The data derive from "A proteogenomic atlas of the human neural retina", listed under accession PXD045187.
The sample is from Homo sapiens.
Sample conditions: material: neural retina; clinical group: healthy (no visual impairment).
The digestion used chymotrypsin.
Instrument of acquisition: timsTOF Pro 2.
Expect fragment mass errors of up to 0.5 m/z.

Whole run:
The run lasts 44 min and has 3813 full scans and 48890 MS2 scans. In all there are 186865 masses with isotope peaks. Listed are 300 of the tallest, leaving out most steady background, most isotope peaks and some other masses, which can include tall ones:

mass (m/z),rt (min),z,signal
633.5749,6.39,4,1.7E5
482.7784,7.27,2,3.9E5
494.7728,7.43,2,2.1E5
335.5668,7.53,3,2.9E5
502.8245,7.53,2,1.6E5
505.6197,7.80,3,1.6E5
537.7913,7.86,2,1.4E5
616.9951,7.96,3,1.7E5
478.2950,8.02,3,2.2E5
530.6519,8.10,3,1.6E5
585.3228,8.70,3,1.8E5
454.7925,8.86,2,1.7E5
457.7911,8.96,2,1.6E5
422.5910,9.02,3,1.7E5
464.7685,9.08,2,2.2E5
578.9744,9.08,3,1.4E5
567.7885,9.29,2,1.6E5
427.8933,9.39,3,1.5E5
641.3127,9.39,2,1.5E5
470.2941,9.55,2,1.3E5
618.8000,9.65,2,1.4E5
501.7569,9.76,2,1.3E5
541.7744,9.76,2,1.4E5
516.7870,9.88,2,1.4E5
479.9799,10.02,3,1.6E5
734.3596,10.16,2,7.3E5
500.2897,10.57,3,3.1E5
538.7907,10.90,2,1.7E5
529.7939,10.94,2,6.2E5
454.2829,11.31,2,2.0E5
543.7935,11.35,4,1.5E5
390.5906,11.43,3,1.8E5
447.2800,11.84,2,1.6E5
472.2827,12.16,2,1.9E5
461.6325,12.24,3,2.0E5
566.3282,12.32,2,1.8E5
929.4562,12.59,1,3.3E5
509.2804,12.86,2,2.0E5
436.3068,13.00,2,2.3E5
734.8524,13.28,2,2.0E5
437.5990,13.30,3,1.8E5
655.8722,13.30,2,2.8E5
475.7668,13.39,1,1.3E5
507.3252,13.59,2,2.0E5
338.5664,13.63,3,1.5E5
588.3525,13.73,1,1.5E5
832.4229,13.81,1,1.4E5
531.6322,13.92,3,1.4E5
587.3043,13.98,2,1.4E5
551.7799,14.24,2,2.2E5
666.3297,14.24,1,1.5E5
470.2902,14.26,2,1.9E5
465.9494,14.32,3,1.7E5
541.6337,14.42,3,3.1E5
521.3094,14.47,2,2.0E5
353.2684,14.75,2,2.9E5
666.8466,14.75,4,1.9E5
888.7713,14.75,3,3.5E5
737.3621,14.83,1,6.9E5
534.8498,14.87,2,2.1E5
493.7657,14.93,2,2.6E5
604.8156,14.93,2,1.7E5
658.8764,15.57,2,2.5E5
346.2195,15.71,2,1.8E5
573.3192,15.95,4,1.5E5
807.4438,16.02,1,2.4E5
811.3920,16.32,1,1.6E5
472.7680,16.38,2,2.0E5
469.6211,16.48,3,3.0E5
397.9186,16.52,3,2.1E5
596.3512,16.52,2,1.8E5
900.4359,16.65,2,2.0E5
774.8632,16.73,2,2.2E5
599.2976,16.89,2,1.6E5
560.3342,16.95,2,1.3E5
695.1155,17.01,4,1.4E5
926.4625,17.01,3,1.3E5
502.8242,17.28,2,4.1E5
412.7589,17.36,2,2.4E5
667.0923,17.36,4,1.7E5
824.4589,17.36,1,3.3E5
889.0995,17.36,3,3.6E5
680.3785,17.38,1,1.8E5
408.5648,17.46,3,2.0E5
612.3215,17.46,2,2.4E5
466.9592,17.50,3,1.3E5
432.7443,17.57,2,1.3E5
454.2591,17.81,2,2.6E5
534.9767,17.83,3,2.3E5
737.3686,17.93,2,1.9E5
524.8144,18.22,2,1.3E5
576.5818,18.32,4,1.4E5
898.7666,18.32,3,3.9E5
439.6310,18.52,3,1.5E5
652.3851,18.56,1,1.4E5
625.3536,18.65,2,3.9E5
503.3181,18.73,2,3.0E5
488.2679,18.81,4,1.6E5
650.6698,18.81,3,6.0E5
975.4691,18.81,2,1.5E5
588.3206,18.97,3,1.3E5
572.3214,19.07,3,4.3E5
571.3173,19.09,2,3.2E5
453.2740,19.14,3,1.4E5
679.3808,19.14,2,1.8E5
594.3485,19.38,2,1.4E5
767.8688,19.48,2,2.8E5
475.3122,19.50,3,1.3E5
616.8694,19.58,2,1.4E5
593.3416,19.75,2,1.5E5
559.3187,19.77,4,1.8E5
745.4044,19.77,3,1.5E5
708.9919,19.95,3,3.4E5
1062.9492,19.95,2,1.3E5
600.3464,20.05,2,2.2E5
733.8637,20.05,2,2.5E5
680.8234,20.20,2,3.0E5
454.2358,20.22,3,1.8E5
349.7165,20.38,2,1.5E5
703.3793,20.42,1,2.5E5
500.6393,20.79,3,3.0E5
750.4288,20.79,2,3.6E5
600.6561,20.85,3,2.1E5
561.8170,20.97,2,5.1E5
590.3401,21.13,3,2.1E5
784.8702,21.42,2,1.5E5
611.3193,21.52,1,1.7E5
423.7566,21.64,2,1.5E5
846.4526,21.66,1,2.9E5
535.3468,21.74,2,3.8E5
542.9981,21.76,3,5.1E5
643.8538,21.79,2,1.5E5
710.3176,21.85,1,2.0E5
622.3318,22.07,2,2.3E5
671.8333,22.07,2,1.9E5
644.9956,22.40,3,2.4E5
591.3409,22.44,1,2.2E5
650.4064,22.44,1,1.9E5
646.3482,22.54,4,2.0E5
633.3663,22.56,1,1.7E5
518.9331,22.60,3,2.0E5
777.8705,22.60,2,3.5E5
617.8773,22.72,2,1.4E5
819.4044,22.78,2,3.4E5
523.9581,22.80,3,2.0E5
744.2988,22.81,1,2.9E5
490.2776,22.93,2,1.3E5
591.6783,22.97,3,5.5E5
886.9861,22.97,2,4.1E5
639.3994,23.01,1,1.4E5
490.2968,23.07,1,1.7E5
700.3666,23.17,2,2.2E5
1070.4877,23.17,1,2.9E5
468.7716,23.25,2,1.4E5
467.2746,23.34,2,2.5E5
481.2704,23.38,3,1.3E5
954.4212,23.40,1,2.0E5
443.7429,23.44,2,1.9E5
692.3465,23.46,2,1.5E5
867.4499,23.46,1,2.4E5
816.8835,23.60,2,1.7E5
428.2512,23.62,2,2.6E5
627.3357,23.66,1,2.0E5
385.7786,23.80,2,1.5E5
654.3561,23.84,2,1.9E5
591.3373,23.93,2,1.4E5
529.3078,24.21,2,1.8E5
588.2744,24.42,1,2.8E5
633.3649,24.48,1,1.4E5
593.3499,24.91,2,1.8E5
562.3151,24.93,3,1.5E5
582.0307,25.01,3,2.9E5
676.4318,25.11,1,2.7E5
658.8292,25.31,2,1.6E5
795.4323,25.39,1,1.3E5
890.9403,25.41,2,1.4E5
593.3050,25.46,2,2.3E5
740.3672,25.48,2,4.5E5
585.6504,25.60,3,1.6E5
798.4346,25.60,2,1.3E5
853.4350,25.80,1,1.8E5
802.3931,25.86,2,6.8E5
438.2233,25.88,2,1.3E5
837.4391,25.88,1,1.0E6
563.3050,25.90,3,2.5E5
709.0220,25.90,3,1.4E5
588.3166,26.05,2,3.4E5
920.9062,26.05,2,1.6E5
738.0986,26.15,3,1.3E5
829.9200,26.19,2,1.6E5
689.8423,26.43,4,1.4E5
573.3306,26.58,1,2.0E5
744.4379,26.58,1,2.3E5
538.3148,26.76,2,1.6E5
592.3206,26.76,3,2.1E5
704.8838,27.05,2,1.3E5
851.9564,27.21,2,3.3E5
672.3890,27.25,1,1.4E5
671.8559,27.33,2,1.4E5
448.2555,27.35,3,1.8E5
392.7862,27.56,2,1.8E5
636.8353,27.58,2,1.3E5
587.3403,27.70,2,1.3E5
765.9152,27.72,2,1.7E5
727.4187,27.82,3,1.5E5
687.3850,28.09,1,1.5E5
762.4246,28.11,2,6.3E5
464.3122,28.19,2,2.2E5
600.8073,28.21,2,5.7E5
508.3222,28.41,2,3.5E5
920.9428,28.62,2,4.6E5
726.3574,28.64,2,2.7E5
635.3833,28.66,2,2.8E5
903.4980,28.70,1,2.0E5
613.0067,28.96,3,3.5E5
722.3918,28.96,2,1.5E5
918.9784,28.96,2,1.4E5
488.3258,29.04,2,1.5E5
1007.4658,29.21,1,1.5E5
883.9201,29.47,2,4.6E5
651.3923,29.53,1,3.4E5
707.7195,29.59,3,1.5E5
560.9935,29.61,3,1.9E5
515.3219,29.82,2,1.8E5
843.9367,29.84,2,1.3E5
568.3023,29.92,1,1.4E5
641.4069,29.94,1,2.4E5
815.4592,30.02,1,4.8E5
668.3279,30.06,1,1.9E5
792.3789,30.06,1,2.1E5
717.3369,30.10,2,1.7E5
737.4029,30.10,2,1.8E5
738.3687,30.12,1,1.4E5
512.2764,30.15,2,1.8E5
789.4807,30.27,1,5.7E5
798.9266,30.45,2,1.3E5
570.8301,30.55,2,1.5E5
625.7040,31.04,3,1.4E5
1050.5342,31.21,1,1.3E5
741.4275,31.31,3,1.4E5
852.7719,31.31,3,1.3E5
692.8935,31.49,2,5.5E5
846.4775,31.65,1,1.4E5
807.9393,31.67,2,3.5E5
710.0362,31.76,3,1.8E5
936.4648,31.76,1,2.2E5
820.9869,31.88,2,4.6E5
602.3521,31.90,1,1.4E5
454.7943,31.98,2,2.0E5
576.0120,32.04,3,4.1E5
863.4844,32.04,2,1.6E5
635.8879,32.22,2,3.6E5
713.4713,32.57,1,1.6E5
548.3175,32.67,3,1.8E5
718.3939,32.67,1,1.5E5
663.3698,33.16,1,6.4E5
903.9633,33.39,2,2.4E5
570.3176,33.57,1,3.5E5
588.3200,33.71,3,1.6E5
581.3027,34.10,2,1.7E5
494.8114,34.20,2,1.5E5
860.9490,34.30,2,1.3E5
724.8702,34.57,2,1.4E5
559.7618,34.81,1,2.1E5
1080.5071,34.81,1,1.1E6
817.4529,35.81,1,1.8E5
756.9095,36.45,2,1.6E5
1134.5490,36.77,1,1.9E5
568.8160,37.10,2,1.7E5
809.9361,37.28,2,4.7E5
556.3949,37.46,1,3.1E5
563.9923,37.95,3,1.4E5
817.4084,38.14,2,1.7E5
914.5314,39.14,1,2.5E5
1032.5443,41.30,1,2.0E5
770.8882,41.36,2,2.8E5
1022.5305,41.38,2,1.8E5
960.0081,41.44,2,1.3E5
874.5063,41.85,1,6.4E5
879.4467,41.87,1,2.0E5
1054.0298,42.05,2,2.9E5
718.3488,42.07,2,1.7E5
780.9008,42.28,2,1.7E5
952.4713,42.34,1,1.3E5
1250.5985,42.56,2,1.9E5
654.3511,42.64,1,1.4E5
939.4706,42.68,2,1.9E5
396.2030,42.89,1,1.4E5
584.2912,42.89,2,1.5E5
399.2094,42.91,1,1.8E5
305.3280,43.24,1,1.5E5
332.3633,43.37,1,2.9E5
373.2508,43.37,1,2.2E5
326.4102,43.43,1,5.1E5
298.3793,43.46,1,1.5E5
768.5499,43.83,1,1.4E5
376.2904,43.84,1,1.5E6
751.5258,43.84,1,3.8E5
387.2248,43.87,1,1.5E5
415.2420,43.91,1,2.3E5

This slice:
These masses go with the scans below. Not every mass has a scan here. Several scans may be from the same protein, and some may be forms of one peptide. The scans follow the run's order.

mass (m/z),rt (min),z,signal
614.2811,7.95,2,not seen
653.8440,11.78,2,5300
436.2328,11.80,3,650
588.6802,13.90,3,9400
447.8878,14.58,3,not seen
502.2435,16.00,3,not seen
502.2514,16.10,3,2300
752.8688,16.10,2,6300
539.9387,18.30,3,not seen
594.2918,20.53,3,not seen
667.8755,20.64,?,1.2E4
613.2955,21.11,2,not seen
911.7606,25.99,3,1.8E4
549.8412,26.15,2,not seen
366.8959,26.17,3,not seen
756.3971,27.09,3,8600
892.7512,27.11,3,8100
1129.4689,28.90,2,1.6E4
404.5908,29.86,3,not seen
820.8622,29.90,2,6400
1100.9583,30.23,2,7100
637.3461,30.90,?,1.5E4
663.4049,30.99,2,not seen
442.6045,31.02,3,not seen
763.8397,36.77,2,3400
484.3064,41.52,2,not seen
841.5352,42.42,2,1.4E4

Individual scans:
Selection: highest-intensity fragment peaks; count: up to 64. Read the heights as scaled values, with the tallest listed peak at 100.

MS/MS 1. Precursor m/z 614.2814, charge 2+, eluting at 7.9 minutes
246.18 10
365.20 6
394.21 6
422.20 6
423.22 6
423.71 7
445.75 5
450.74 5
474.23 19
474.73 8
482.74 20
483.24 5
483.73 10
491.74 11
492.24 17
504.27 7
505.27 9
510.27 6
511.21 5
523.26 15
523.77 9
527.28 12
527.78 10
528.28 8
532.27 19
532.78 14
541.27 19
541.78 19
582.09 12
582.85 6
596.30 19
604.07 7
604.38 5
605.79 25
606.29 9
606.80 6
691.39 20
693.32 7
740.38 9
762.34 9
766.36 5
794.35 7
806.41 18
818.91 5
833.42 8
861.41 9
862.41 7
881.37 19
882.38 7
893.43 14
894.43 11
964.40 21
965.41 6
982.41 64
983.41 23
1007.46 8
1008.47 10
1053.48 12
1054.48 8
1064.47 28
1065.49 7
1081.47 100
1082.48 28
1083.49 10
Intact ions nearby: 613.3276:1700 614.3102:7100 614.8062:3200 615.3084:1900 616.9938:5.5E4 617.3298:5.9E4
Labelled peaks:
246.18: y2+ +VQ
691.39: y6+
806.41: y7+ +D
893.43: y8+ +S
1007.46: y9+ +N
504.27: y9++
1064.47: y10+ +G
422.20: b4+
693.32: b6+ +DR
794.35: b7+ +T
881.37: b8+ +S
982.41: b9+ +T
491.74: b9++
1081.47: b10+ +V
541.27: b10++
964.40: b9-H2O+
394.21: a4+
766.36: a7+
1053.48: a10+
882.38: b8+ isotope
983.41: b9+ isotope
1065.49: y10+ isotope
1082.48: b10+ isotope
Best match: YGNSDRTSTVQ
Confidence: very strong, 99%
Competing matches: none in contention

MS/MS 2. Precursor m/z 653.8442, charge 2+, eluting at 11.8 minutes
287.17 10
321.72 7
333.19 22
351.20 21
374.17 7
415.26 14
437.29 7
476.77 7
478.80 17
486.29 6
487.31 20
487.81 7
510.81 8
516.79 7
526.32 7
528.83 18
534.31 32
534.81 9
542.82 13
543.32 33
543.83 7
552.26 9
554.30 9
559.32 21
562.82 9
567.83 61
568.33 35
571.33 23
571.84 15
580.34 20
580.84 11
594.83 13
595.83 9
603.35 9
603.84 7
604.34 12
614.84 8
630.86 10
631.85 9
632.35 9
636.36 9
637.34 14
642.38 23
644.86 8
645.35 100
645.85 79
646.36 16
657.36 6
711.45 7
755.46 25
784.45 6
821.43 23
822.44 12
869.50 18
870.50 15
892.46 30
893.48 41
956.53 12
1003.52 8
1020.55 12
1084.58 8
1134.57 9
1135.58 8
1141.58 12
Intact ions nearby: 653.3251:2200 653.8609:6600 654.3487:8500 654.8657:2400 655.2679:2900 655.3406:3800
Labelled peaks:
351.20: y3+ +QGF
552.26: y5+ +NS
821.43: y7+ +RL
892.46: y8+ +A
1020.55: y9+ +K
510.81: y9++
1134.57: y10+ +N
567.83: y10++
603.35: y11++ +A
287.17: b3+ +TAN
415.26: b4+ +K
486.29: b5+ +A
642.38: b6+ +R
321.72: b6++
755.46: b7+ +L
869.50: b8+ +N
956.53: b9+ +S
478.80: b9++
1084.58: b10+ +Q
542.82: b10++
1141.58: b11+ +G
571.33: b11++
333.19: y3-H2O+
1003.52: y9-NH3+
644.86: p-H2O++
822.44: y7+ isotope
1135.58: y10+ isotope
Best match: TANKARLNSQGF
Confidence: very strong, 99%
Competing matches: none in contention

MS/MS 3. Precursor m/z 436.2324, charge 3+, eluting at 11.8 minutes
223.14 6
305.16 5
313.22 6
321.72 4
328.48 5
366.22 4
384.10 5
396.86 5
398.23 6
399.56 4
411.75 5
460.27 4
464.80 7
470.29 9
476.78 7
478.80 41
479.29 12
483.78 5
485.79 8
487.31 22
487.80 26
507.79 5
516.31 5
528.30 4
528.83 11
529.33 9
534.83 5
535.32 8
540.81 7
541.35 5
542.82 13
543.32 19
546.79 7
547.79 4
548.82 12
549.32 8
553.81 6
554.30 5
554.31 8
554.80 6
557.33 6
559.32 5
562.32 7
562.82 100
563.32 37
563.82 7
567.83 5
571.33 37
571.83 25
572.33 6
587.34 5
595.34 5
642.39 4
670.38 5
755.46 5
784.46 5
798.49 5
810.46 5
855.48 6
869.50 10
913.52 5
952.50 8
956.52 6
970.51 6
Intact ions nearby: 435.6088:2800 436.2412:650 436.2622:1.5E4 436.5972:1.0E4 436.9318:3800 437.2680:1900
The same neutral mass as scan 2, in a different charge state and at about the same time. Shared peaks include scan 2's b6++, b7+, b8+, b9+, b9++, b10++, b11++ and y10++.
Labelled peaks:
223.14: y2+ +GF
567.83: y10++
642.39: b6+
321.72: b6++
755.46: b7+ +L
869.50: b8+ +N
956.52: b9+ +S
478.80: b9++
542.82: b10++ +Q
571.33: b11++ +G
535.32: y5-NH3+
398.23: b4-NH3+
Best match: TANKARLNSQGF
Confidence: very strong, 99%
Competing matches: none in contention

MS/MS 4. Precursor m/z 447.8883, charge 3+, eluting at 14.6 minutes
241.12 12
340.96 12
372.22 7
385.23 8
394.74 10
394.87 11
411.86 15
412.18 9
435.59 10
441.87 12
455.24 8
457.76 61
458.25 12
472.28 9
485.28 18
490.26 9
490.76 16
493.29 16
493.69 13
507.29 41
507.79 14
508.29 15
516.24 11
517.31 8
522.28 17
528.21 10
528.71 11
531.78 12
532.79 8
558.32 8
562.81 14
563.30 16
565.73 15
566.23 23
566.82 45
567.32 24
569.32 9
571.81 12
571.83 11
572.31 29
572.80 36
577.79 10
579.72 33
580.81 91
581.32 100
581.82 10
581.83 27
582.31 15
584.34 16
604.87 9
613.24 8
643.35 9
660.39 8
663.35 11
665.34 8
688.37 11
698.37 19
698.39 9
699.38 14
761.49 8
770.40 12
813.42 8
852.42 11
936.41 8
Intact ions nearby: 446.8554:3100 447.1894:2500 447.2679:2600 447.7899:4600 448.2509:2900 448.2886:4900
Labelled peaks:
584.34: y4+
698.37: y5+ +N
372.22: b3+ +KDQ
457.76: b8++
507.29: b9++ +V
580.81: b10++ +F
567.32: y4-NH3+
455.24: b4-H2O+
Best match: KDQTGNNRVFY
Confidence: very strong, 99%
Competing matches: none in contention

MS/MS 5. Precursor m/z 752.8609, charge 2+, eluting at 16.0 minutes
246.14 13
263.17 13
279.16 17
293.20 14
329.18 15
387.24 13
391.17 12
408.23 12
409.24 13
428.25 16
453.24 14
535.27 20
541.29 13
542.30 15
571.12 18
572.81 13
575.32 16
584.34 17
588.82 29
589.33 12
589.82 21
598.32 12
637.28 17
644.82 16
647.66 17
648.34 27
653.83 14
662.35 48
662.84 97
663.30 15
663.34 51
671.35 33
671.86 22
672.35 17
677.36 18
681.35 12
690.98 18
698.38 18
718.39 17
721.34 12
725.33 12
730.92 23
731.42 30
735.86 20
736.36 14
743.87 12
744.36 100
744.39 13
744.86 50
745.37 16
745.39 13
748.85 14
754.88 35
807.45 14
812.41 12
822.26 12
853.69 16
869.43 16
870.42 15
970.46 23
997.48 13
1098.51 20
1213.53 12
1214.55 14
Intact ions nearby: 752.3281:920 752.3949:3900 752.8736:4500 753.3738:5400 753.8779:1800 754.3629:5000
Against scan 4, the neutral mass is about 163.06 Da heavier. Recurring here: that scan's y4+ and y5+. Shifted by that mass: scan 4's b3+ to 535.27 (b4+ here).
Labelled peaks:
329.18: y2+ +FY
428.25: y3+ +V
584.34: y4+ +R
698.38: y5+ +N
812.41: y6+ +N
869.43: y7+ +G
970.46: y8+ +T
1098.51: y9+ +Q
1213.53: y10+ +D
671.35: y11++ +K
535.27: b4+
807.45: b7+ +TGN
681.35: y5-NH3+
662.35: b11++ or y11-H2O++
743.87: p-H2O++
Best match: YKDQTGNNRVFY
Confidence: very strong, 99%
Competing matches: none in contention

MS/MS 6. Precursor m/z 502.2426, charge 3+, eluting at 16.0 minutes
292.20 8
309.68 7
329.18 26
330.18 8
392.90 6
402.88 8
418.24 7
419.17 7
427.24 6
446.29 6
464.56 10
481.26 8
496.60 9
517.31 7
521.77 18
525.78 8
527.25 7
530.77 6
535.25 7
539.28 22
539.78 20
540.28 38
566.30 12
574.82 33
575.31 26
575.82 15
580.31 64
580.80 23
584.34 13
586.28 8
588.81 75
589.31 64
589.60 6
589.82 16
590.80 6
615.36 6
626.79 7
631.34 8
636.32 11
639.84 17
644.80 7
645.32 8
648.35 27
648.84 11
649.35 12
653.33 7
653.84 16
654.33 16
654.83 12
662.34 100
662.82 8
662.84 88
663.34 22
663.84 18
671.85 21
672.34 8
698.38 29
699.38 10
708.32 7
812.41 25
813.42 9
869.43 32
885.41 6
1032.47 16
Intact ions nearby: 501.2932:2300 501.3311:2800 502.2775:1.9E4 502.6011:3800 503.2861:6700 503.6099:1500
Same neutral mass as scan 5, at another charge and at about the same time. Shared peaks include scan 5's b4+, y2+, y4+, y5+, y6+ and y7+.
Labelled peaks:
329.18: y2+ +FY
584.34: y4+ +RV
698.38: y5+ +N
812.41: y6+ +N
869.43: y7+ +G
292.20: b2+ +YK
535.25: b4+ +DQ
636.32: b5+ +T
539.28: b9++
588.81: b10++ +V
662.34: b11++ +F
566.30: y4-H2O+
517.31: b4-H2O+
653.33: b11-H2O++
496.60: p-H2O+++
699.38: y5+ isotope
813.42: y6+ isotope
Best match: YKDQTGNNRVFY
Confidence: very strong, 99%
Competing matches: none in contention

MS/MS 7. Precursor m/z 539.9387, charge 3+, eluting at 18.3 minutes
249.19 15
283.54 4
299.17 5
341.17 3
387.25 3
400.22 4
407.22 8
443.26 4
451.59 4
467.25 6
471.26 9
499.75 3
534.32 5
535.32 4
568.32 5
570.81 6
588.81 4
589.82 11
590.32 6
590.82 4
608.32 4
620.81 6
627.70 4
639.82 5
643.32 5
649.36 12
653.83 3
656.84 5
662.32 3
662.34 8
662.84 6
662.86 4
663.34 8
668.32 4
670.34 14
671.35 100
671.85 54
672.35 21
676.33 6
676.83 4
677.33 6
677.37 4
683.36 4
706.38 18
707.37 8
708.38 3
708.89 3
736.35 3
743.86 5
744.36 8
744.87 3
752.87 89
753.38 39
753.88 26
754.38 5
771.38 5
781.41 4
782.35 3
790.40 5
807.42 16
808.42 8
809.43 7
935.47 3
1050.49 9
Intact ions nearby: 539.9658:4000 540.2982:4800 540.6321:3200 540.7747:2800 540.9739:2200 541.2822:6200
Labelled peaks:
649.36: y5+
706.38: y6+ +G
807.42: y7+ +T
935.47: y8+ +Q
1050.49: y9+ +D
589.82: y10++ +K
671.35: y11++ +Y
752.87: y12++ +Y
568.32: b4+
683.36: b5+ +D
677.33: b11++
662.34: y11-H2O++
249.19: a2+
707.37: y6+ isotope
808.42: y7+ isotope
Best match: IYYKDQTGNNRVF
Confidence: very strong, 99%
Competing matches: none in contention

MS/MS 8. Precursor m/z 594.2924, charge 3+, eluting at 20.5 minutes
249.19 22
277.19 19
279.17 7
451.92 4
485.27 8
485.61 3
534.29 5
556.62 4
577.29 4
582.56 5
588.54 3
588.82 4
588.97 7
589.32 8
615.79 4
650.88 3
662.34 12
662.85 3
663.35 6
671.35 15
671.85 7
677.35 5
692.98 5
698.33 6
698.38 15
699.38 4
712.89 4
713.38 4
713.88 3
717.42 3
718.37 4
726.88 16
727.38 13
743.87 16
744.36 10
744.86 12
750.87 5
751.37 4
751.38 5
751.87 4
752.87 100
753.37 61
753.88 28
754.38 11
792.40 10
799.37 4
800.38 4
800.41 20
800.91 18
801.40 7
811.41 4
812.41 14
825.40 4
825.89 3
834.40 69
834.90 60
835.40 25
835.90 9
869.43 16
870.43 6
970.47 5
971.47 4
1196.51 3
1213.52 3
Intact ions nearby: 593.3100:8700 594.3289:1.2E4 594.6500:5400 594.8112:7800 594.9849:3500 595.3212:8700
Against scan 7, this peptide measures about 163.06 Da heavier. Shared peaks include scan 7's b11++. Shifted by that mass, divided by the ion's charge: that scan's y5+ to 812.41 (y6+ here), y6+ to 869.43 (y7+ here), y7+ to 970.47 (y8+ here), y9+ to 1213.52 (y10+ here), y10++ to 671.35 (y11++ here).
Labelled peaks:
698.38: y5+
812.41: y6+ +N
869.43: y7+ +G
970.47: y8+ +T
1213.52: y10+ +DQ
671.35: y11++ +K
752.87: y12++ +Y
834.40: y13++ +Y
277.19: b2+ +IY
811.41: b6+
677.35: b11++
726.88: b12++ +V
800.41: b13++ +F
662.34: y11-H2O++
743.87: y12-H2O++
249.19: a2+
699.38: y5+ isotope
870.43: y7+ isotope
Best match: IYYKDQTGNNRVFY
Confidence: very strong, 99%
Competing matches: none in contention

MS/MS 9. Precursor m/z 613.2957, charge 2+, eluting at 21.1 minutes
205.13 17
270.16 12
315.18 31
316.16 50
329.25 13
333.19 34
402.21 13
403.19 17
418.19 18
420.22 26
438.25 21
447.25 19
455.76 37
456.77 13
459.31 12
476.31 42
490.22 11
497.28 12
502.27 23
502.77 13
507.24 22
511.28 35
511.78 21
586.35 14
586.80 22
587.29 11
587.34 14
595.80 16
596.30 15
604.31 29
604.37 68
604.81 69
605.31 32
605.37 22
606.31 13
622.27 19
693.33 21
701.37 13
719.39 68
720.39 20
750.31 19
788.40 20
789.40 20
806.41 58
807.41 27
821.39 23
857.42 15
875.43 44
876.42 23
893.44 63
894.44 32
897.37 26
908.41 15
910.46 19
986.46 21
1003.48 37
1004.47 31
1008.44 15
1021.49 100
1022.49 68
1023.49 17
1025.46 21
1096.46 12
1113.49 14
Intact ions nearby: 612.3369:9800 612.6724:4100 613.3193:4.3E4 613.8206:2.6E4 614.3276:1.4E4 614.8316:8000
Labelled peaks:
205.13: y1+ +W
333.19: y2+ +Q
420.22: y3+ +S
507.24: y4+ +S
622.27: y5+ +D
750.31: y6+ +Q
897.37: y7+ +F
1025.46: y8+ +K
329.25: b3+ +LSK
476.31: b4+ +F
719.39: b6+ +QD
806.41: b7+ +S
893.44: b8+ +S
1021.49: b9+ +Q
511.28: b9++
315.18: y2-H2O+
316.16: y2-NH3+
402.21: y3-H2O+
403.19: y3-NH3+
490.22: y4-NH3+
1008.44: y8-NH3+
459.31: b4-NH3+
586.35: b5-H2O+
587.34: b5-NH3+
701.37: b6-H2O+
788.40: b7-H2O+
789.40: b7-NH3+
875.43: b8-H2O+
1003.48: b9-H2O+
720.39: b6+ isotope
807.41: b7+ isotope
894.44: b8+ isotope
1022.49: b9+ isotope
Best match: LSKFQDSSQW
Confidence: very strong, 99%
Competing matches: none in contention

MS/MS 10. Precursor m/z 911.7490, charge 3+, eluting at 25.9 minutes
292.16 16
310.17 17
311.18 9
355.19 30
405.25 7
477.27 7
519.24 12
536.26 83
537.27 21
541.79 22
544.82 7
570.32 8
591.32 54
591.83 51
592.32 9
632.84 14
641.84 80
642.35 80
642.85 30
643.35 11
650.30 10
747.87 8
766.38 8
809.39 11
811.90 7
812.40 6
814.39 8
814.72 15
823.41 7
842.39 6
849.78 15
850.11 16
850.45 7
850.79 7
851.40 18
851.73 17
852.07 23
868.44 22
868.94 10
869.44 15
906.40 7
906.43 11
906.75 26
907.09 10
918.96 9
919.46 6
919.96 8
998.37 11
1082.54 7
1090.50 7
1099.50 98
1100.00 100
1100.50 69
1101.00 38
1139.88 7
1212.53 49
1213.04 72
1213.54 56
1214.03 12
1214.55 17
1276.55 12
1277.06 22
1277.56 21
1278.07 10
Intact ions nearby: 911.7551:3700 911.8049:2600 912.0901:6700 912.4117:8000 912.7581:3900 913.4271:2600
Labelled peaks:
310.17: y2+ +QY
536.26: y4+ +PE
650.30: y5+ +N
998.37: y8+ +TC(+57.02)S
809.39: b7+
405.25: b7++
477.27: b9++ +SG
1082.54: b10+ +E
591.32: b11++ +V
641.84: b12++ +T
747.87: b14++ +PD
811.90: b15++ +Q
918.96: b17++ +IT
1100.00: b20++ +C(+57.02)SN
1213.04: b22++ +PE
1277.06: b23++ +Q
851.73: b23+++
292.16: y2-H2O+
519.24: y4-NH3+
632.84: b12-H2O++
1090.50: b20-H2O++
541.79: b10++ or b15+++
868.44: b16++ or a8+
537.27: y4+ isotope
Best match: HKPLGFESGEVTPDQITC(+57.02)SNPEQY
Confidence: very strong, 99%
Competing matches: none in contention

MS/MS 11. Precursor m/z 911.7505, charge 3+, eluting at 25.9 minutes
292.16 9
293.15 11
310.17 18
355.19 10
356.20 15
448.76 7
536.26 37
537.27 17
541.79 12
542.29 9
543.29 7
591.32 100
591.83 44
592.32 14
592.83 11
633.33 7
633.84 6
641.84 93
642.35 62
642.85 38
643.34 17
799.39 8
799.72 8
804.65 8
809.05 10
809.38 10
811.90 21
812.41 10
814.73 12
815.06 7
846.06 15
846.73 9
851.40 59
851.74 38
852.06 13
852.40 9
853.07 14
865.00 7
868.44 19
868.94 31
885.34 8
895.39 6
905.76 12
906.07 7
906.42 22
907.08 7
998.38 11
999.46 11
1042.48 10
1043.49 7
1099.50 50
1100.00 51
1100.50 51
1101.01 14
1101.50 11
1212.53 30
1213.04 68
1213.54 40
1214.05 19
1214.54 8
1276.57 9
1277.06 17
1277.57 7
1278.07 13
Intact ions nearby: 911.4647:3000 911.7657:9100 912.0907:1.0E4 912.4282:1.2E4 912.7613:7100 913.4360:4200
Same precursor as scan 10 and at about the same time. Shared peaks include that scan's b15++, b20++, b22++, b23++, b23+++, y2+, y4+ and y8+.
Labelled peaks:
310.17: y2+ +QY
536.26: y4+ +PE
998.38: y8+
809.38: b7+
448.76: b8++ +S
591.32: b11++ +GEV
641.84: b12++ +T
811.90: b15++ +PDQ
1042.48: b19++
1100.00: b20++ +N
1213.04: b22++ +PE
809.05: b22+++
1277.06: b23++ +Q
851.40: b23+++
292.16: y2-H2O+
293.15: y2-NH3+
541.79: b10++ or b15+++
868.44: b16++ or a8+
905.76: p-H2O+++
537.27: y4+ isotope
Best match: HKPLGFESGEVTPDQITC(+57.02)SNPEQY
Confidence: very strong, 99%
Competing matches: none in contention

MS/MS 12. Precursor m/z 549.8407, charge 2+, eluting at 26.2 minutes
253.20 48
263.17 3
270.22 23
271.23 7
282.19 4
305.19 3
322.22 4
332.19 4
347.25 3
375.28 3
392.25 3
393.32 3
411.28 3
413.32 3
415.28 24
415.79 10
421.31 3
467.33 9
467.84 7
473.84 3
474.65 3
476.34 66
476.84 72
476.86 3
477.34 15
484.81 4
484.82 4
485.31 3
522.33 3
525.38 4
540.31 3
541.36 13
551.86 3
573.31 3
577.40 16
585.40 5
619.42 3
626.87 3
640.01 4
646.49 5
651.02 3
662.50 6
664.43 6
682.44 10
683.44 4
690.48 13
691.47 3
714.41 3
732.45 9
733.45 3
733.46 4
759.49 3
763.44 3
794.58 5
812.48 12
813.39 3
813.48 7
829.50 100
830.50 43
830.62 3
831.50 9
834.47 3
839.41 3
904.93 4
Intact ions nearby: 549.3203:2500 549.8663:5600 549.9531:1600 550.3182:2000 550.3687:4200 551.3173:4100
Labelled peaks:
322.22: y2+ +RF
522.33: y4+ +IS
732.45: y6+ +PI
829.50: y7+ +P
415.28: y7++
270.22: b2+ +LR
577.40: b5+ +PPI
690.48: b6+ +I
467.33: b8++ +SR
305.19: y2-NH3+
392.25: y3-NH3+
714.41: y6-H2O+
812.48: y7-NH3+
253.20: b2-NH3+
759.49: b7-H2O+
662.50: a6+
691.47: b6+ isotope
733.45: y6+ isotope
813.39: y7-NH3+ isotope
830.50: y7+ isotope
Best match: LRPPIISRF
Confidence: very strong, 99%
Competing matches: none in contention

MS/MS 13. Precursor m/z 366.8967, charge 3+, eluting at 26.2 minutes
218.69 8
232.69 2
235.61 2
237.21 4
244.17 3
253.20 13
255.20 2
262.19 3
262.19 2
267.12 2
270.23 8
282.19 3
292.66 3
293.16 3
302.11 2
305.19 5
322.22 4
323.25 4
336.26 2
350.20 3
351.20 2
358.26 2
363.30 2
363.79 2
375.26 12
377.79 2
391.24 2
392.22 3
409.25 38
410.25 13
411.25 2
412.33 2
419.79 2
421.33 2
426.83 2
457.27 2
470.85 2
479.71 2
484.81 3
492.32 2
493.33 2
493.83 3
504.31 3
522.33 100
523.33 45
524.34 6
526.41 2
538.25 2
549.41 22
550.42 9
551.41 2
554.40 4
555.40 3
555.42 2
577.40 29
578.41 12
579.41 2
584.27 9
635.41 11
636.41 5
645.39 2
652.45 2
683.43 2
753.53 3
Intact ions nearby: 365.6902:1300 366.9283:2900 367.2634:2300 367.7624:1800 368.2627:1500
Same neutral mass as scan 12, in a different charge state and at about the same time. The peaks in common include that scan's b2+, b5+, y2+ and y4+.
Labelled peaks:
322.22: y2+ +RF
409.25: y3+ +S
522.33: y4+ +I
635.41: y5+ +I
493.33: y8++ +RPP
270.23: b2+ +LR
577.40: b5+ +PPI
305.19: y2-NH3+
392.22: y3-NH3+
350.20: b3-NH3+
549.41: a5+
410.25: y3+ isotope
523.33: y4+ isotope
578.41: b5+ isotope
636.41: y5+ isotope
Best match: LRPPIISRF
Confidence: very strong, 99%
Competing matches: none in contention

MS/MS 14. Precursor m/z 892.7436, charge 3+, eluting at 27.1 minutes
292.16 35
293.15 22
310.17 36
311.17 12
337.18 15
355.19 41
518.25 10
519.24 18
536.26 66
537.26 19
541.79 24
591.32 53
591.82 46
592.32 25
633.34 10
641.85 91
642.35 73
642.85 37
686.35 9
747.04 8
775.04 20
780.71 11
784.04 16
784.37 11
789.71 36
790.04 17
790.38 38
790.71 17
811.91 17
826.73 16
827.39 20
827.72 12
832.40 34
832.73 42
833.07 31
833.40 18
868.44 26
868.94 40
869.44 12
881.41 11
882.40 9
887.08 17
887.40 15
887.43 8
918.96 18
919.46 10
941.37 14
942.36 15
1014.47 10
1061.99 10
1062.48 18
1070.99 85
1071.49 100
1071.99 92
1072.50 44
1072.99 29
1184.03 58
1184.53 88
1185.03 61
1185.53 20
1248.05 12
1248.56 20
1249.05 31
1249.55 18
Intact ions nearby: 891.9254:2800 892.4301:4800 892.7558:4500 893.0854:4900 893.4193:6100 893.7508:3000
Compared with scan 10, the neutral mass is about 57.02 Da lighter. The peaks in common include scan 10's b11++, b12++, b15++, b17++, y2+ and y4+. Shifted by that mass, divided by the ion's charge: that scan's b20++ to 1071.49, b22++ to 1184.53, b23++ to 1248.56, b23+++ to 832.73, y8+ to 941.37.
Labelled peaks:
310.17: y2+ +QY
536.26: y4+ +PE
941.37: y8+
591.32: b11++
641.85: b12++ +T
811.91: b15++ +PDQ
918.96: b17++ +IT
1014.47: b19++ +CS
1071.49: b20++ +N
1184.53: b22++ +PE
789.71: b22+++
1248.56: b23++ +Q
832.73: b23+++
292.16: y2-H2O+
518.25: y4-H2O+
519.24: y4-NH3+
1061.99: b20-H2O++
541.79: b10++ or b15+++
868.44: b16++ or a8+
887.08: p-H2O+++
537.26: y4+ isotope
Best match: HKPLGFESGEVTPDQITCSNPEQY
Confidence: strong, 90%
Competing matches: none in contention

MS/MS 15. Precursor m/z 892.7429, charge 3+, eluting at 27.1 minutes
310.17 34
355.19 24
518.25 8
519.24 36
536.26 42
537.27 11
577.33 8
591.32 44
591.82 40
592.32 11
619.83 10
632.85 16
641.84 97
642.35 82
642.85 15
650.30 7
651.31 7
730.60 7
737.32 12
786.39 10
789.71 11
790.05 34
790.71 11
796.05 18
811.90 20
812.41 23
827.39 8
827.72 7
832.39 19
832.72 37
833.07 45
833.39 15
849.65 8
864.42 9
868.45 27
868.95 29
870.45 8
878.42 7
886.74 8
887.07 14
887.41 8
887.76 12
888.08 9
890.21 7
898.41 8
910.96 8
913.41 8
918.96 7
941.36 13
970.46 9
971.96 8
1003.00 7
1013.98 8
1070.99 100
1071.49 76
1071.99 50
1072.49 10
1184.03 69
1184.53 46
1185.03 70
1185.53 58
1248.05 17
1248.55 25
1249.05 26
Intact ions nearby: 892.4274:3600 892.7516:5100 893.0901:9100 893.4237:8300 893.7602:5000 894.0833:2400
The same precursor as scan 14 and at about the same time. The peaks in common include that scan's b20++, b22++, b22+++, b23++, b23+++, y2+, y4+ and y8+.
Labelled peaks:
310.17: y2+ +QY
536.26: y4+ +PE
650.30: y5+ +N
737.32: y6+ +S
941.36: y8+ +TC
591.32: b11++
641.84: b12++ +T
811.90: b15++ +PDQ
918.96: b17++ +IT
970.46: b18++ +C
1013.98: b19++ +S
1070.99: b20++ +N
1184.03: b22++ +PE
790.05: b22+++
1248.55: b23++ +Q
832.72: b23+++
518.25: y4-H2O+
878.42: b8-H2O+
632.85: b12-H2O++
868.45: b16++ or a8+
887.07: p-H2O+++
537.27: y4+ isotope
Best match: HKPLGFESGEVTPDQITCSNPEQY
Confidence: strong, 90%
Competing matches: none in contention

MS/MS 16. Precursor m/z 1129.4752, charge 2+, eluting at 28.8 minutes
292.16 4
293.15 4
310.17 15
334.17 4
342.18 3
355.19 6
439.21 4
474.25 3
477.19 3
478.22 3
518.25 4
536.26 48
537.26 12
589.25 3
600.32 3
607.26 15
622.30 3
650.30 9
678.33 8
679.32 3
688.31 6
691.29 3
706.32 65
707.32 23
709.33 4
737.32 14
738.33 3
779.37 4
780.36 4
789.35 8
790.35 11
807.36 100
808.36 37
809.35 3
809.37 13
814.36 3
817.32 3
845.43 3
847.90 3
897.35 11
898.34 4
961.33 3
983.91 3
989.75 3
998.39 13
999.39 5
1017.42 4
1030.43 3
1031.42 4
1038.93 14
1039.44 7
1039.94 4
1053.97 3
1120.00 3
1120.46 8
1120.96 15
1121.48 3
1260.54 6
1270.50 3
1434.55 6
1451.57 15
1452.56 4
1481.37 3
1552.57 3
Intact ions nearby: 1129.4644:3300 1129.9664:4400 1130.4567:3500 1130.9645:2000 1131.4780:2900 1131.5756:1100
Relative to scan 15, this peptide measures about 418.27 Da lighter. Shared peaks include scan 15's y2+, y4+, y5+ and y6+.
Labelled peaks:
310.17: y2+ +QY
439.21: y3+ +E
536.26: y4+ +P
650.30: y5+ +N
737.32: y6+ +S
897.35: y7+ +C(+57.02)
998.39: y8+ +T
1451.57: y12+
334.17: b3+ +GFE
478.22: b5+ +SG
607.26: b6+ +E
706.32: b7+ +V
807.36: b8+ +T
1260.54: b12+
292.16: y2-H2O+
518.25: y4-H2O+
1434.55: y12-NH3+
589.25: b6-H2O+
688.31: b7-H2O+
789.35: b8-H2O+
790.35: b8-NH3+
678.33: a7+
779.37: a8+
1120.46: p-H2O++
537.26: y4+ isotope
707.32: b7+ isotope
738.33: y6+ isotope
808.36: b8+ isotope
898.34: y7+ isotope
999.39: y8+ isotope
1452.56: y12+ isotope
Best match: GFESGEVTPDQITC(+57.02)SNPEQY
Confidence: very strong, 99%
Competing matches: none in contention

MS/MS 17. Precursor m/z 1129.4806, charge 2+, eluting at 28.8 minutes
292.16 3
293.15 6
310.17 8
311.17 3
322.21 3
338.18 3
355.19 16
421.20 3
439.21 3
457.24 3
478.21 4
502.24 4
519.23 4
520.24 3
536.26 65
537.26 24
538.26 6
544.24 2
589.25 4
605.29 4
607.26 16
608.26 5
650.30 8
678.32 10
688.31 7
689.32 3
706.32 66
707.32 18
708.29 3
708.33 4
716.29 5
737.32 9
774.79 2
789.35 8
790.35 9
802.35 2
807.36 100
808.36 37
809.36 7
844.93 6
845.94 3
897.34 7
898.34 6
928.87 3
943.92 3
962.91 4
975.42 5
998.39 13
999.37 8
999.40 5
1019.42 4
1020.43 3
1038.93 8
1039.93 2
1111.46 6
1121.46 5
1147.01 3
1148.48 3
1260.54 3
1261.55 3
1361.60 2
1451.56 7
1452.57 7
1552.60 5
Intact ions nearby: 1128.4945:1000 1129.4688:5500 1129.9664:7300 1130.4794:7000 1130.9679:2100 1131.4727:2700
Same precursor as scan 16 and at about the same time. Shared peaks include scan 16's y2+, y3+, y4+, y5+, y6+, y7+, y8+ and y12+.
Labelled peaks:
310.17: y2+ +QY
439.21: y3+ +E
536.26: y4+ +P
650.30: y5+ +N
737.32: y6+ +S
897.34: y7+ +C(+57.02)
998.39: y8+ +T
1111.46: y9+ +I
1451.56: y12+ +PDQ
1552.60: y13+ +T
478.21: b5+
607.26: b6+ +E
706.32: b7+ +V
807.36: b8+ +T
1019.42: b10+ +PD
1260.54: b12+ +QI
1361.60: b13+ +T
292.16: y2-H2O+
293.15: y2-NH3+
519.23: y4-NH3+
589.25: b6-H2O+
688.31: b7-H2O+
789.35: b8-H2O+
790.35: b8-NH3+
678.32: a7+
537.26: y4+ isotope
608.26: b6+ isotope
707.32: b7+ isotope
808.36: b8+ isotope
999.37: y8+ isotope
1020.43: b10+ isotope
1452.57: y12+ isotope
Best match: GFESGEVTPDQITC(+57.02)SNPEQY
Confidence: very strong, 99%
Competing matches: none in contention

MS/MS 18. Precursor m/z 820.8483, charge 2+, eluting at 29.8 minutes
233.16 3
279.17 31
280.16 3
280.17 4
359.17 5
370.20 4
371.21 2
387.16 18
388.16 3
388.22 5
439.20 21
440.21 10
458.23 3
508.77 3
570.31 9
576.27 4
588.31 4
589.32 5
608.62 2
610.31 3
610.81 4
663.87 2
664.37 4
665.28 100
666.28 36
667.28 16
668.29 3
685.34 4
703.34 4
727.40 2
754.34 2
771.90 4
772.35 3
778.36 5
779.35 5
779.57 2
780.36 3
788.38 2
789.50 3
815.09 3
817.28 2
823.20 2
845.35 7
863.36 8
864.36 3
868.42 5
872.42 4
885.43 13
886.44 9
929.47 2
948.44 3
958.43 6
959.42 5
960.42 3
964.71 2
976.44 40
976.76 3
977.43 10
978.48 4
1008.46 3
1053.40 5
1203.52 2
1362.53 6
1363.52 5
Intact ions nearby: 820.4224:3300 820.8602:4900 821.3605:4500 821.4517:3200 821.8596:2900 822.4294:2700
Labelled peaks:
279.17: y2+ +PY
439.20: y3+ +C(+57.02)
665.28: y5+ +PE
778.36: y6+ +I
1053.40: y8+ +DC(+57.02)
388.22: b5+
588.31: b7+ +SL
703.34: b8+ +D
863.36: b9+ +C(+57.02)
976.44: b10+ +I
1362.53: b13+ +PEC(+57.02)
370.20: b5-H2O+
570.31: b7-H2O+
685.34: b8-H2O+
845.35: b9-H2O+
958.43: b10-H2O+
948.44: a10+
666.28: y5+ isotope
864.36: b9+ isotope
1363.52: b13+ isotope
Best match: SAGATSLDC(+57.02)IPEC(+57.02)PY
Confidence: very strong, 99%
Competing matches: none in contention

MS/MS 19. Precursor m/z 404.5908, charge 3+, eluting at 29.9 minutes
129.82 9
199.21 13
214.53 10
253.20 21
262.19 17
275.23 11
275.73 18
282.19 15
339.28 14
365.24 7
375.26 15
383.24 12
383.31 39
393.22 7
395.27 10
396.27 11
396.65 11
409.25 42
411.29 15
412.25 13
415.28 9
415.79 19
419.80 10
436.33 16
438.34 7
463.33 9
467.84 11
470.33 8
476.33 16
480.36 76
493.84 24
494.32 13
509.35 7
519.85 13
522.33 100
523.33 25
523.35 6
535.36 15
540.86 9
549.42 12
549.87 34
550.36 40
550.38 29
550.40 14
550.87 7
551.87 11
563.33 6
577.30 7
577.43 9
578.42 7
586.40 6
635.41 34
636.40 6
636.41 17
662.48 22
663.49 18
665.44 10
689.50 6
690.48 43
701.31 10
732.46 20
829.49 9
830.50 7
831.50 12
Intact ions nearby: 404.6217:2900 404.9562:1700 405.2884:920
Against scan 13, this peptide measures about 113.08 Da heavier. Recurring here: scan 13's y3+, y4+ and y5+. Moved by the same mass, divided by the ion's charge: that scan's b2+ to 383.31 (b3+ here), b5+ to 690.48 (b6+ here), y8++ to 549.87 (y9++ here).
Labelled peaks:
409.25: y3+ +SRF
522.33: y4+ +I
635.41: y5+ +I
732.46: y6+ +P
829.49: y7+ +P
415.28: y7++
549.87: y9++ +LR
383.31: b3+ +LLR
480.36: b4+ +P
577.43: b5+ +P
690.48: b6+ +I
365.24: b3-H2O+
463.33: b4-NH3+
393.22: b7-H2O++
199.21: a2+
523.33: y4+ isotope
636.40: y5+ isotope
Best match: LLRPPIISRF
Confidence: very strong, 99%
Competing matches: none in contention

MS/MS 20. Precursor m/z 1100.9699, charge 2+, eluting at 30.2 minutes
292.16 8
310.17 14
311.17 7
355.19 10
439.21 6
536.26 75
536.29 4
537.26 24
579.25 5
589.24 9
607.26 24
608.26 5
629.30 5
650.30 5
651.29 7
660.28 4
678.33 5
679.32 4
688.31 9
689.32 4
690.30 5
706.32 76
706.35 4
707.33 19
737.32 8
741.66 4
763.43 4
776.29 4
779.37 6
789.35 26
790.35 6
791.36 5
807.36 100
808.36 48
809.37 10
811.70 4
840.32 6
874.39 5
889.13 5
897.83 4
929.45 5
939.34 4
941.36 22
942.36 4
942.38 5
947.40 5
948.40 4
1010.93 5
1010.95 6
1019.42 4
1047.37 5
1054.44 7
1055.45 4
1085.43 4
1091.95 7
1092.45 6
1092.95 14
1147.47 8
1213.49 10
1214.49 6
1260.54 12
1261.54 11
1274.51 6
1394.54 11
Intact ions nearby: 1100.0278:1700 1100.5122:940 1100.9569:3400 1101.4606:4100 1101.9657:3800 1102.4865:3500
Compared with scan 16, this peptide measures about 57.01 Da lighter. Shared peaks include that scan's b7+, b8+, b12+, y2+, y3+, y4+, y5+ and y6+. Shifted by that mass: that scan's y7+ to 840.32, y8+ to 941.36, y12+ to 1394.54.
Labelled peaks:
310.17: y2+ +QY
439.21: y3+ +E
536.26: y4+ +P
650.30: y5+ +N
737.32: y6+ +S
840.32: y7+ +C
941.36: y8+ +T
1054.44: y9+ +I
1394.54: y12+ +PDQ
607.26: b6+
706.32: b7+ +V
807.36: b8+ +T
1019.42: b10+ +PD
1147.47: b11+ +Q
1260.54: b12+ +I
292.16: y2-H2O+
589.24: b6-H2O+
688.31: b7-H2O+
789.35: b8-H2O+
579.25: a6+
678.33: a7+
779.37: a8+
1091.95: p-H2O++
1092.95: p-NH3++
608.26: b6+ isotope
808.36: b8+ isotope
942.36: y8+ isotope
1055.45: y9+ isotope
1261.54: b12+ isotope
Best match: GFESGEVTPDQITCSNPEQY
Confidence: very strong, 99%
Competing matches: none in contention

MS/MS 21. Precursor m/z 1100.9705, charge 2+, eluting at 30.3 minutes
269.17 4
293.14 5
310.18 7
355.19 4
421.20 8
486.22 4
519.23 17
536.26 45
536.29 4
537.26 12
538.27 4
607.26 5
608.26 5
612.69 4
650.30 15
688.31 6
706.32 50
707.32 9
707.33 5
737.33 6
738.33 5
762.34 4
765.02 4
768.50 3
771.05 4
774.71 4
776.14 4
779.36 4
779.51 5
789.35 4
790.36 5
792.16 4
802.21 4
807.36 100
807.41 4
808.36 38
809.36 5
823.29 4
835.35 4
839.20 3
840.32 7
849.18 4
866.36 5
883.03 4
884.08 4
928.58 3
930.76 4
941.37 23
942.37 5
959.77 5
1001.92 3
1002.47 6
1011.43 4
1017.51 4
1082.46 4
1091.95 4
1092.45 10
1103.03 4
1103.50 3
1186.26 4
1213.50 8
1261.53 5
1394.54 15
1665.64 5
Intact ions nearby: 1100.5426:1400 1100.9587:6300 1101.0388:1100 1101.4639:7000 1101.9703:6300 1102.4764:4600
The same precursor as scan 20 and at about the same time. Recurring here: that scan's b8+, y2+, y4+, y5+, y6+, y7+, y8+ and y12+.
Labelled peaks:
310.18: y2+ +QY
536.26: y4+ +PE
650.30: y5+ +N
737.33: y6+ +S
840.32: y7+ +C
941.37: y8+ +T
1394.54: y12+
421.20: b4+
607.26: b6+ +GE
706.32: b7+ +V
807.36: b8+ +T
1665.64: b16+
293.14: y2-NH3+
519.23: y4-NH3+
823.29: y7-NH3+
688.31: b7-H2O+
789.35: b8-H2O+
790.36: b8-NH3+
779.51: a8+
1091.95: p-H2O++
707.32: b7+ isotope
942.37: y8+ isotope
Best match: GFESGEVTPDQITCSNPEQY
Confidence: very strong, 99%
Competing matches: none in contention

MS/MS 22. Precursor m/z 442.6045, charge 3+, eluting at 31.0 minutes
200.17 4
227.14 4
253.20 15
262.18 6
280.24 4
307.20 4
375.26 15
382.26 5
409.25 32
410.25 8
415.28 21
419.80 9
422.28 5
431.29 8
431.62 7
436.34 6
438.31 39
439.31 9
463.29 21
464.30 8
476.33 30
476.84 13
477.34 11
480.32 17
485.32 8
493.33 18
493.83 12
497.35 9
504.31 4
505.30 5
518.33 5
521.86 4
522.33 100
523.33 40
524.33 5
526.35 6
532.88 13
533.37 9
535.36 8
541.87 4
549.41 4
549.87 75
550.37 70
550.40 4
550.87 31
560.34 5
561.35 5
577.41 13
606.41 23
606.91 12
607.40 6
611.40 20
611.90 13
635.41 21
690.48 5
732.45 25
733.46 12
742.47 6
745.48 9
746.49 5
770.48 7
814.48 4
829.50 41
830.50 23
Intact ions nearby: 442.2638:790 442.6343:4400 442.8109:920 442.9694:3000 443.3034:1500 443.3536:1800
Against scan 19, this peptide measures about 114.04 Da heavier. The peaks in common include that scan's y3+, y4+, y5+, y6+, y7+, y7++ and y9++. Moved by the same mass: that scan's b3+ to 497.35 (b4+ here).
Labelled peaks:
409.25: y3+ +SRF
522.33: y4+ +I
635.41: y5+ +I
732.45: y6+ +P
829.50: y7+ +P
415.28: y7++
493.33: y8++ +R
549.87: y9++ +L
606.41: y10++ +L
497.35: b4+
504.31: y4-H2O+
505.30: y4-NH3+
480.32: b4-NH3+
577.41: b5-NH3+
200.17: a2+
410.25: y3+ isotope
523.33: y4+ isotope
733.46: y6+ isotope
830.50: y7+ isotope
Best match: NLLRPPIISRF
Confidence: very strong, 99%
Competing matches: none in contention

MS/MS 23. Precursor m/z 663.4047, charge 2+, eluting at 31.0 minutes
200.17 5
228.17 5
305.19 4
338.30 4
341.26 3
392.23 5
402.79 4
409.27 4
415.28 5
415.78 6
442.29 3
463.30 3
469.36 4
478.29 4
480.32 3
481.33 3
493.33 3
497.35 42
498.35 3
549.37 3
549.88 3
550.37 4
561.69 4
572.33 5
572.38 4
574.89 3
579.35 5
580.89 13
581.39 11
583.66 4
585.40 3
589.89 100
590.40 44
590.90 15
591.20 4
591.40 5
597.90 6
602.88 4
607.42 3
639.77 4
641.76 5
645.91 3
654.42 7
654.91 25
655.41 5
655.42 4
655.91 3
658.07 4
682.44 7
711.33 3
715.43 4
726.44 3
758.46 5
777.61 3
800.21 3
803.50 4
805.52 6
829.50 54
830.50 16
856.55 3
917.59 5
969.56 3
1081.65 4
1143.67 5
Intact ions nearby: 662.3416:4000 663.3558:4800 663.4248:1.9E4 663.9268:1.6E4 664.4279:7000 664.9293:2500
Same neutral mass as scan 22, in a different charge state and at about the same time. The peaks in common include that scan's b4+, y3+ and y7+.
Labelled peaks:
409.27: y3+ +SRF
829.50: y7+
228.17: b2+ +NL
341.26: b3+ +L
497.35: b4+ +R
917.59: b8+
580.89: b10++ +SR
305.19: y2-NH3+
392.23: y3-NH3+
715.43: y6-NH3+
1081.65: y9-NH3+
480.32: b4-NH3+
1143.67: b10-NH3+
200.17: a2+
469.36: a4+
498.35: b4+ isotope
830.50: y7+ isotope
Best match: NLLRPPIISRF
Confidence: very strong, 99%
Competing matches: none in contention

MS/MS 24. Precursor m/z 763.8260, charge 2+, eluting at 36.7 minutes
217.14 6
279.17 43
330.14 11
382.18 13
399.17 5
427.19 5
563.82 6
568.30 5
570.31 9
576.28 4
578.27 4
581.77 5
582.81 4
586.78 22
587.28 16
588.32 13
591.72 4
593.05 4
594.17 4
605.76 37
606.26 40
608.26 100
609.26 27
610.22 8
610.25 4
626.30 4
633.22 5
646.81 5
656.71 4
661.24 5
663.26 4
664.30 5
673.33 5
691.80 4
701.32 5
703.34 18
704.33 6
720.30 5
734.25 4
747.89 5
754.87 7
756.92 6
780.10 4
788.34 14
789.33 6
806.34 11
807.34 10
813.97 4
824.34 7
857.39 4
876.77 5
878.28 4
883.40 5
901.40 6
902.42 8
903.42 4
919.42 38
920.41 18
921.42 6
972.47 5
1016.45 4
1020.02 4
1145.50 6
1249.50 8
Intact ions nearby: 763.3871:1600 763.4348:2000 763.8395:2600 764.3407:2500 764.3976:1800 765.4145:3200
Compared with scan 18, the neutral mass is about 114.04 Da lighter. Shared peaks include scan 18's b7+, b8+ and y2+.
Labelled peaks:
279.17: y2+ +PY
382.18: y3+ +C
608.26: y5+ +PE
824.34: y7+ +CI
588.32: b7+
703.34: b8+ +D
806.34: b9+ +C
919.42: b10+ +I
1016.45: b11+ +P
1145.50: b12+ +E
570.31: b7-H2O+
788.34: b9-H2O+
901.40: b10-H2O+
754.87: p-H2O++
609.26: y5+ isotope
789.33: b9-H2O+ isotope
920.41: b10+ isotope
Best match: SAGATSLDCIPECPY
Confidence: very strong, 99%
Competing matches: none in contention

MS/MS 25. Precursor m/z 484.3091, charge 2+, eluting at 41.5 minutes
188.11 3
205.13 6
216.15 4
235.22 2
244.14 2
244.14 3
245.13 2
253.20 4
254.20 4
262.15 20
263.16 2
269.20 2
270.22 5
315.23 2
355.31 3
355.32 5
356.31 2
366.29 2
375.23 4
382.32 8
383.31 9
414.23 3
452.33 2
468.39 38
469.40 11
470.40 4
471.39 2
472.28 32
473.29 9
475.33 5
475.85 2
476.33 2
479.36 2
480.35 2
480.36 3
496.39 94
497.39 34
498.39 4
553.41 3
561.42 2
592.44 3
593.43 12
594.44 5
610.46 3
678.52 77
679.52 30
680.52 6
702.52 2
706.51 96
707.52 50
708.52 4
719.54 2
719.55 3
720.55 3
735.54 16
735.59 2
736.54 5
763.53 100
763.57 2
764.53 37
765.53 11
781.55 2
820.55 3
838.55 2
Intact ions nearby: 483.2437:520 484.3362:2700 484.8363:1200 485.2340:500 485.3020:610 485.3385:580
Labelled peaks:
205.13: y1+ +W
262.15: y2+ +G
375.23: y3+ +L
472.28: y4+ +P
270.22: b2+ +IR
383.31: b3+ +L
496.39: b4+ +I
593.43: b5+ +P
706.51: b6+ +L
763.53: b7+ +G
382.32: b7++
244.14: y2-H2O+
253.20: b2-NH3+
366.29: b3-NH3+
479.36: b4-NH3+
355.32: a3+
735.54: a7+
473.29: y4+ isotope
497.39: b4+ isotope
594.44: b5+ isotope
707.52: b6+ isotope
Best match: IRLIPLGW
Confidence: very strong, 99%
Competing matches: none in contention

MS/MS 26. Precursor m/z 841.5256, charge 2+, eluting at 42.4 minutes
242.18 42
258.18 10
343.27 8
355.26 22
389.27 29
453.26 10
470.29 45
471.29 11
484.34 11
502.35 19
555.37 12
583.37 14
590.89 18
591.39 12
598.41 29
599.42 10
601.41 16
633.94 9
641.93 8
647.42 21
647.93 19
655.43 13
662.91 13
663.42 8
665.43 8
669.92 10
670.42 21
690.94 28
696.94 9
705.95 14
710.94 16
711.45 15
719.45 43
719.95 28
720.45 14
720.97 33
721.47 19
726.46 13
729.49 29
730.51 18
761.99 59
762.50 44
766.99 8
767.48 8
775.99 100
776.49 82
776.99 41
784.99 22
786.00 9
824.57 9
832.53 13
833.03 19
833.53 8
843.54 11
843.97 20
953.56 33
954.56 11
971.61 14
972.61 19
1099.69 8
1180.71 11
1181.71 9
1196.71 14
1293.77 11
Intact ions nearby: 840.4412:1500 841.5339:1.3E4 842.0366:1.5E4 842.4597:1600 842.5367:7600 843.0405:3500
Labelled peaks:
389.27: y4+
502.35: y5+ +I
601.41: y6+ +V
729.49: y7+ +K
971.61: y9+ +EI
1099.69: y10+ +K
720.97: y13++ +IDL
784.99: y14++ +Q
242.18: b2+ +LQ
355.26: b3+ +I
470.29: b4+ +D
583.37: b5+ +L
711.45: b6+ +K
953.56: b8+ +EI
1180.71: b10+ +KV
1293.77: b11+ +I
719.45: b13++ +SG
484.34: y5-H2O+
824.57: y8-H2O+
453.26: b4-NH3+
766.99: b14-H2O++
555.37: a5+
775.99: b14++ or y14-H2O++
832.53: p-H2O++
471.29: b4+ isotope
1181.71: b10+ isotope
Best match: LQIDLKEIKVISGIL
Confidence: very strong, 99%
Competing matches: none in contention

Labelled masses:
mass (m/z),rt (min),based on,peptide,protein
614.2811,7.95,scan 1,YGNSDRTSTVQ,RS1
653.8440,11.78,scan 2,TANKARLNSQGF,RS1
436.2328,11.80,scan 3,TANKARLNSQGF,RS1
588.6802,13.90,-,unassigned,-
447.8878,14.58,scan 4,KDQTGNNRVFY,RS1
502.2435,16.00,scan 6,YKDQTGNNRVFY,RS1
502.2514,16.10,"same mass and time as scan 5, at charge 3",YKDQTGNNRVFY,RS1
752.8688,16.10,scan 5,YKDQTGNNRVFY,RS1
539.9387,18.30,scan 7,IYYKDQTGNNRVF,RS1
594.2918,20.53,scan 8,IYYKDQTGNNRVFY,RS1
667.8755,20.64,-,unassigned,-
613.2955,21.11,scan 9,LSKFQDSSQW,RS1
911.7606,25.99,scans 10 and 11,HKPLGFESGEVTPDQITC(+57.02)SNPEQY,RS1
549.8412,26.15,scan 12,LRPPIISRF,RS1
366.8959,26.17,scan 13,LRPPIISRF,RS1
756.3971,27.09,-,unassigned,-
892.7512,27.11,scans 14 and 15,HKPLGFESGEVTPDQITCSNPEQY,RS1
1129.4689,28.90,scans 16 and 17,GFESGEVTPDQITC(+57.02)SNPEQY,RS1
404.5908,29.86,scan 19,LLRPPIISRF,RS1
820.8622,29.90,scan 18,SAGATSLDC(+57.02)IPEC(+57.02)PY,RS1
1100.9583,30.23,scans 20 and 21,GFESGEVTPDQITCSNPEQY,RS1
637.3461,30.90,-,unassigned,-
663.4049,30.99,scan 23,NLLRPPIISRF,RS1
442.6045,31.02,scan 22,NLLRPPIISRF,RS1
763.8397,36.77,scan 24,SAGATSLDCIPECPY,RS1
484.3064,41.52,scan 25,IRLIPLGW,RS1
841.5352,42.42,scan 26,LQIDLKEIKVISGIL,RS1

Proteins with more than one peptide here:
- Scans 1, 2, 3, 4, 5, 6, 7, 8, 9, 10, 11, 12, 13, 14, 15, 16, 17, 18, 19, 20, 21, 22, 23, 24, 25 and 26: 15 peptides of Retinoschisin (RS1, O15537). These scans cover residues 51-89, 97-108, 113-137 and 164-206 of its 224 residues.